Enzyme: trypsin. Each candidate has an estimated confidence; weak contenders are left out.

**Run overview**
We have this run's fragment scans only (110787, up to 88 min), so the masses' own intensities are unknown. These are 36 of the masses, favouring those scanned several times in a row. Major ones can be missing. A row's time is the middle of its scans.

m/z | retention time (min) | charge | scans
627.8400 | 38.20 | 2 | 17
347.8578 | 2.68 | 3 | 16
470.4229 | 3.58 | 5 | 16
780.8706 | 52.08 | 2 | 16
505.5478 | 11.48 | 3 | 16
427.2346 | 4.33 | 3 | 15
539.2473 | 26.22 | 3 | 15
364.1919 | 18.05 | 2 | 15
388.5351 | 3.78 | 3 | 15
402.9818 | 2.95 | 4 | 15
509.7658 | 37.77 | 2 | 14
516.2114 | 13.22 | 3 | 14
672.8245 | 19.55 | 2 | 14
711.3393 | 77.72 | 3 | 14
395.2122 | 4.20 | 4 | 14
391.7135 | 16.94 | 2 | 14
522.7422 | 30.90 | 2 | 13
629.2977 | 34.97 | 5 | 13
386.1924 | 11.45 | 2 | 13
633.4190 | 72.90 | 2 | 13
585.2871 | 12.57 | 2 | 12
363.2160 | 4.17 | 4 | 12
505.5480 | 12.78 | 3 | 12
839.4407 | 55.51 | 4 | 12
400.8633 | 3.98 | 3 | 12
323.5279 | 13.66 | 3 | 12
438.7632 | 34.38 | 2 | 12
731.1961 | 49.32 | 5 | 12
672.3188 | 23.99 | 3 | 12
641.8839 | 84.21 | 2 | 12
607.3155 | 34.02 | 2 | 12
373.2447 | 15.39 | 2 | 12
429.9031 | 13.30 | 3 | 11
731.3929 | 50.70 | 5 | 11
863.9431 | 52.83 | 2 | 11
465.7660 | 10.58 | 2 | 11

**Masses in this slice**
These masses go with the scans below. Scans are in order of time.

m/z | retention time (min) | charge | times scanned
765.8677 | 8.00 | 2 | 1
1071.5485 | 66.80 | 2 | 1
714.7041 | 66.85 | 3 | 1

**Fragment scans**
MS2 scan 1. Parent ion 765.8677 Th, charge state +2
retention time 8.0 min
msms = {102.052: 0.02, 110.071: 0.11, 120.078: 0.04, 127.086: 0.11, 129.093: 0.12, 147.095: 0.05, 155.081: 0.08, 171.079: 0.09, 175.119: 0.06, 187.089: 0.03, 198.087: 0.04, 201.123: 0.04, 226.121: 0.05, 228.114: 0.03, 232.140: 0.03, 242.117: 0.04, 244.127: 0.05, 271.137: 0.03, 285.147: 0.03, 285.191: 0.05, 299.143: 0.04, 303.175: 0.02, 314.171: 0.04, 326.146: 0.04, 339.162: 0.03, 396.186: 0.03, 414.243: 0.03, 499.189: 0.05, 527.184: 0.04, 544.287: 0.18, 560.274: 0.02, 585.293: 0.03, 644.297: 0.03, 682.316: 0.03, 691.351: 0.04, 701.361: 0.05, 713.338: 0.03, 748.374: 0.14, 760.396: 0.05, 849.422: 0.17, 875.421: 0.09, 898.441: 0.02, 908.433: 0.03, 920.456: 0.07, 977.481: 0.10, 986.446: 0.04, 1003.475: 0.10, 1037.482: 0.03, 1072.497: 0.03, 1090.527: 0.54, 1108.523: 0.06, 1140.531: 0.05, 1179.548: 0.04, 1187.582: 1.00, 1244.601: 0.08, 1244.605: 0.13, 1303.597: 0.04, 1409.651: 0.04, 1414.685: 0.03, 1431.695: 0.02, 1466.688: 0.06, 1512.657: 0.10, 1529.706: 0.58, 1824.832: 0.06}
Identified fragments: 175.119 is y1 | 232.140 is y2 | 303.175 is y3 | 544.287 is y6 | 691.351 is y7 | 748.374 is y8 | 849.422 is y9 | 920.456 is y10 | 977.481 is y11 | 1090.527 is y12 | 1187.582 is y13 | 1244.601 is y14 | 682.316 is b8 | 585.293 is y13-H2O(2+) | 326.146 is b4-H2O | 127.086 is int GP-CO | 155.081 is int GP | 396.186 is int QGPP[Oxidation] | 120.078 is imm. F
Call: GTQGPP[Oxidation]GATGFPGSAGR (high, 90%)

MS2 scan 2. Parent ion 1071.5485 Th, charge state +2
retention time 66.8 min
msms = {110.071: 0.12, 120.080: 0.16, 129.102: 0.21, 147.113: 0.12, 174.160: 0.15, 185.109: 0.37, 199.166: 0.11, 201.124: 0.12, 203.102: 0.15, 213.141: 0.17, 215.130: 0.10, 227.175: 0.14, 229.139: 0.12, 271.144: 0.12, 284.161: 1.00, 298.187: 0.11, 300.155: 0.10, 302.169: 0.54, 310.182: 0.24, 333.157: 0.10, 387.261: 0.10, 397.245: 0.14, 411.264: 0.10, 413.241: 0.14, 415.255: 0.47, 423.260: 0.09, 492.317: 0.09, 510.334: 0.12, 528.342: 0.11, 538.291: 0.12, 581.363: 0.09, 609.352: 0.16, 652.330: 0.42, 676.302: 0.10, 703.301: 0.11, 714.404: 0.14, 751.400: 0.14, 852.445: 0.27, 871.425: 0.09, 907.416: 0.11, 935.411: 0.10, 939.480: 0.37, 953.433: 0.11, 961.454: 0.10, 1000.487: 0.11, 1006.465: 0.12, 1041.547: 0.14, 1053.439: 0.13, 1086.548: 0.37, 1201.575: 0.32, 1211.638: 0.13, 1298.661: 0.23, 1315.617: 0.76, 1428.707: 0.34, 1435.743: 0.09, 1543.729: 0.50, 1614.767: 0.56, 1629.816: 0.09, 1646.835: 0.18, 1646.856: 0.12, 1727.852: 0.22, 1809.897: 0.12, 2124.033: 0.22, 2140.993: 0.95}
Identified fragments: 147.113 is y1 | 423.260 is y3 | 538.291 is y4 | 652.330 is y5 | 751.400 is y6 | 852.445 is y7 | 939.480 is y8 | 1086.548 is y9 | 1201.575 is y10 | 1315.617 is y11 | 1428.707 is y12 | 1543.729 is y13 | 1614.767 is y14 | 1727.852 is y15 | 203.102 is b2 | 302.169 is b3 | 415.255 is b4 | 528.342 is b5 | 714.404 is b7 | 129.102 is y1-H2O | 284.161 is b3-H2O | 397.245 is b4-H2O | 510.334 is b5-H2O | 581.363 is b6-H2O | 387.261 is a4 | 201.124 is int TV | 227.175 is int LL | 300.155 is int LAD | 413.241 is int LLAD | 120.080 is imm. F
Call: TTVLLADINDFSTVNDIYK (very high, 99%)

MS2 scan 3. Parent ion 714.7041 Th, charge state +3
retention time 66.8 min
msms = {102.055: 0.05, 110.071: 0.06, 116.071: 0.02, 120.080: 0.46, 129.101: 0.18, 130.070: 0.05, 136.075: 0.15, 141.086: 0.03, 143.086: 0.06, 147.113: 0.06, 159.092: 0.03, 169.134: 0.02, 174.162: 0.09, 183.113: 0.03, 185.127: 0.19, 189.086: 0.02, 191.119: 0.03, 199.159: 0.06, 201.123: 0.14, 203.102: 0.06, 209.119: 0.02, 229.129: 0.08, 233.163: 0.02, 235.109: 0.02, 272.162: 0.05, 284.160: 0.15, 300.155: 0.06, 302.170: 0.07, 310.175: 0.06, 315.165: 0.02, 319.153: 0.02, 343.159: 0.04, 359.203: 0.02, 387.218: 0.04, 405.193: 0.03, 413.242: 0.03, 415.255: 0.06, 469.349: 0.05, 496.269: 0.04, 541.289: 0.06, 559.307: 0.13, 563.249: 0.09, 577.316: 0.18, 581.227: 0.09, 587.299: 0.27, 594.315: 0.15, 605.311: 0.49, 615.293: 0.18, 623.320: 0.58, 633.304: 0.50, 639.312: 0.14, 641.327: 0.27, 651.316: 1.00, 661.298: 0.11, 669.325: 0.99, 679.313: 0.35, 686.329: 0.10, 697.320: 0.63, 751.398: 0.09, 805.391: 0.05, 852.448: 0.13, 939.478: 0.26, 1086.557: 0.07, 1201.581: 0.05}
Same neutral mass as scan 2, at another charge and at about the same time. Shared peaks include scan 2's b3, b4, y1, y6, y7, y8, y9 and y10.
Identified fragments: 147.113 is y1 | 310.175 is y2 | 751.398 is y6 | 852.448 is y7 | 939.478 is y8 | 1086.557 is y9 | 1201.581 is y10 | 203.102 is b2 | 302.170 is b3 | 415.255 is b4 | 129.101 is y1-H2O | 284.160 is b3-H2O | 120.080 is imm. F | 136.075 is imm. Y
Call: TTVLLADINDFSTVNDIYK (very high, 99%)

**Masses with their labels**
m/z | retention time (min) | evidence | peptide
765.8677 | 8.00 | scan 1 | GTQGPP[Oxidation]GATGFPGSAGR
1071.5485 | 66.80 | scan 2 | TTVLLADINDFSTVNDIYK
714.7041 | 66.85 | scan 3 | TTVLLADINDFSTVNDIYK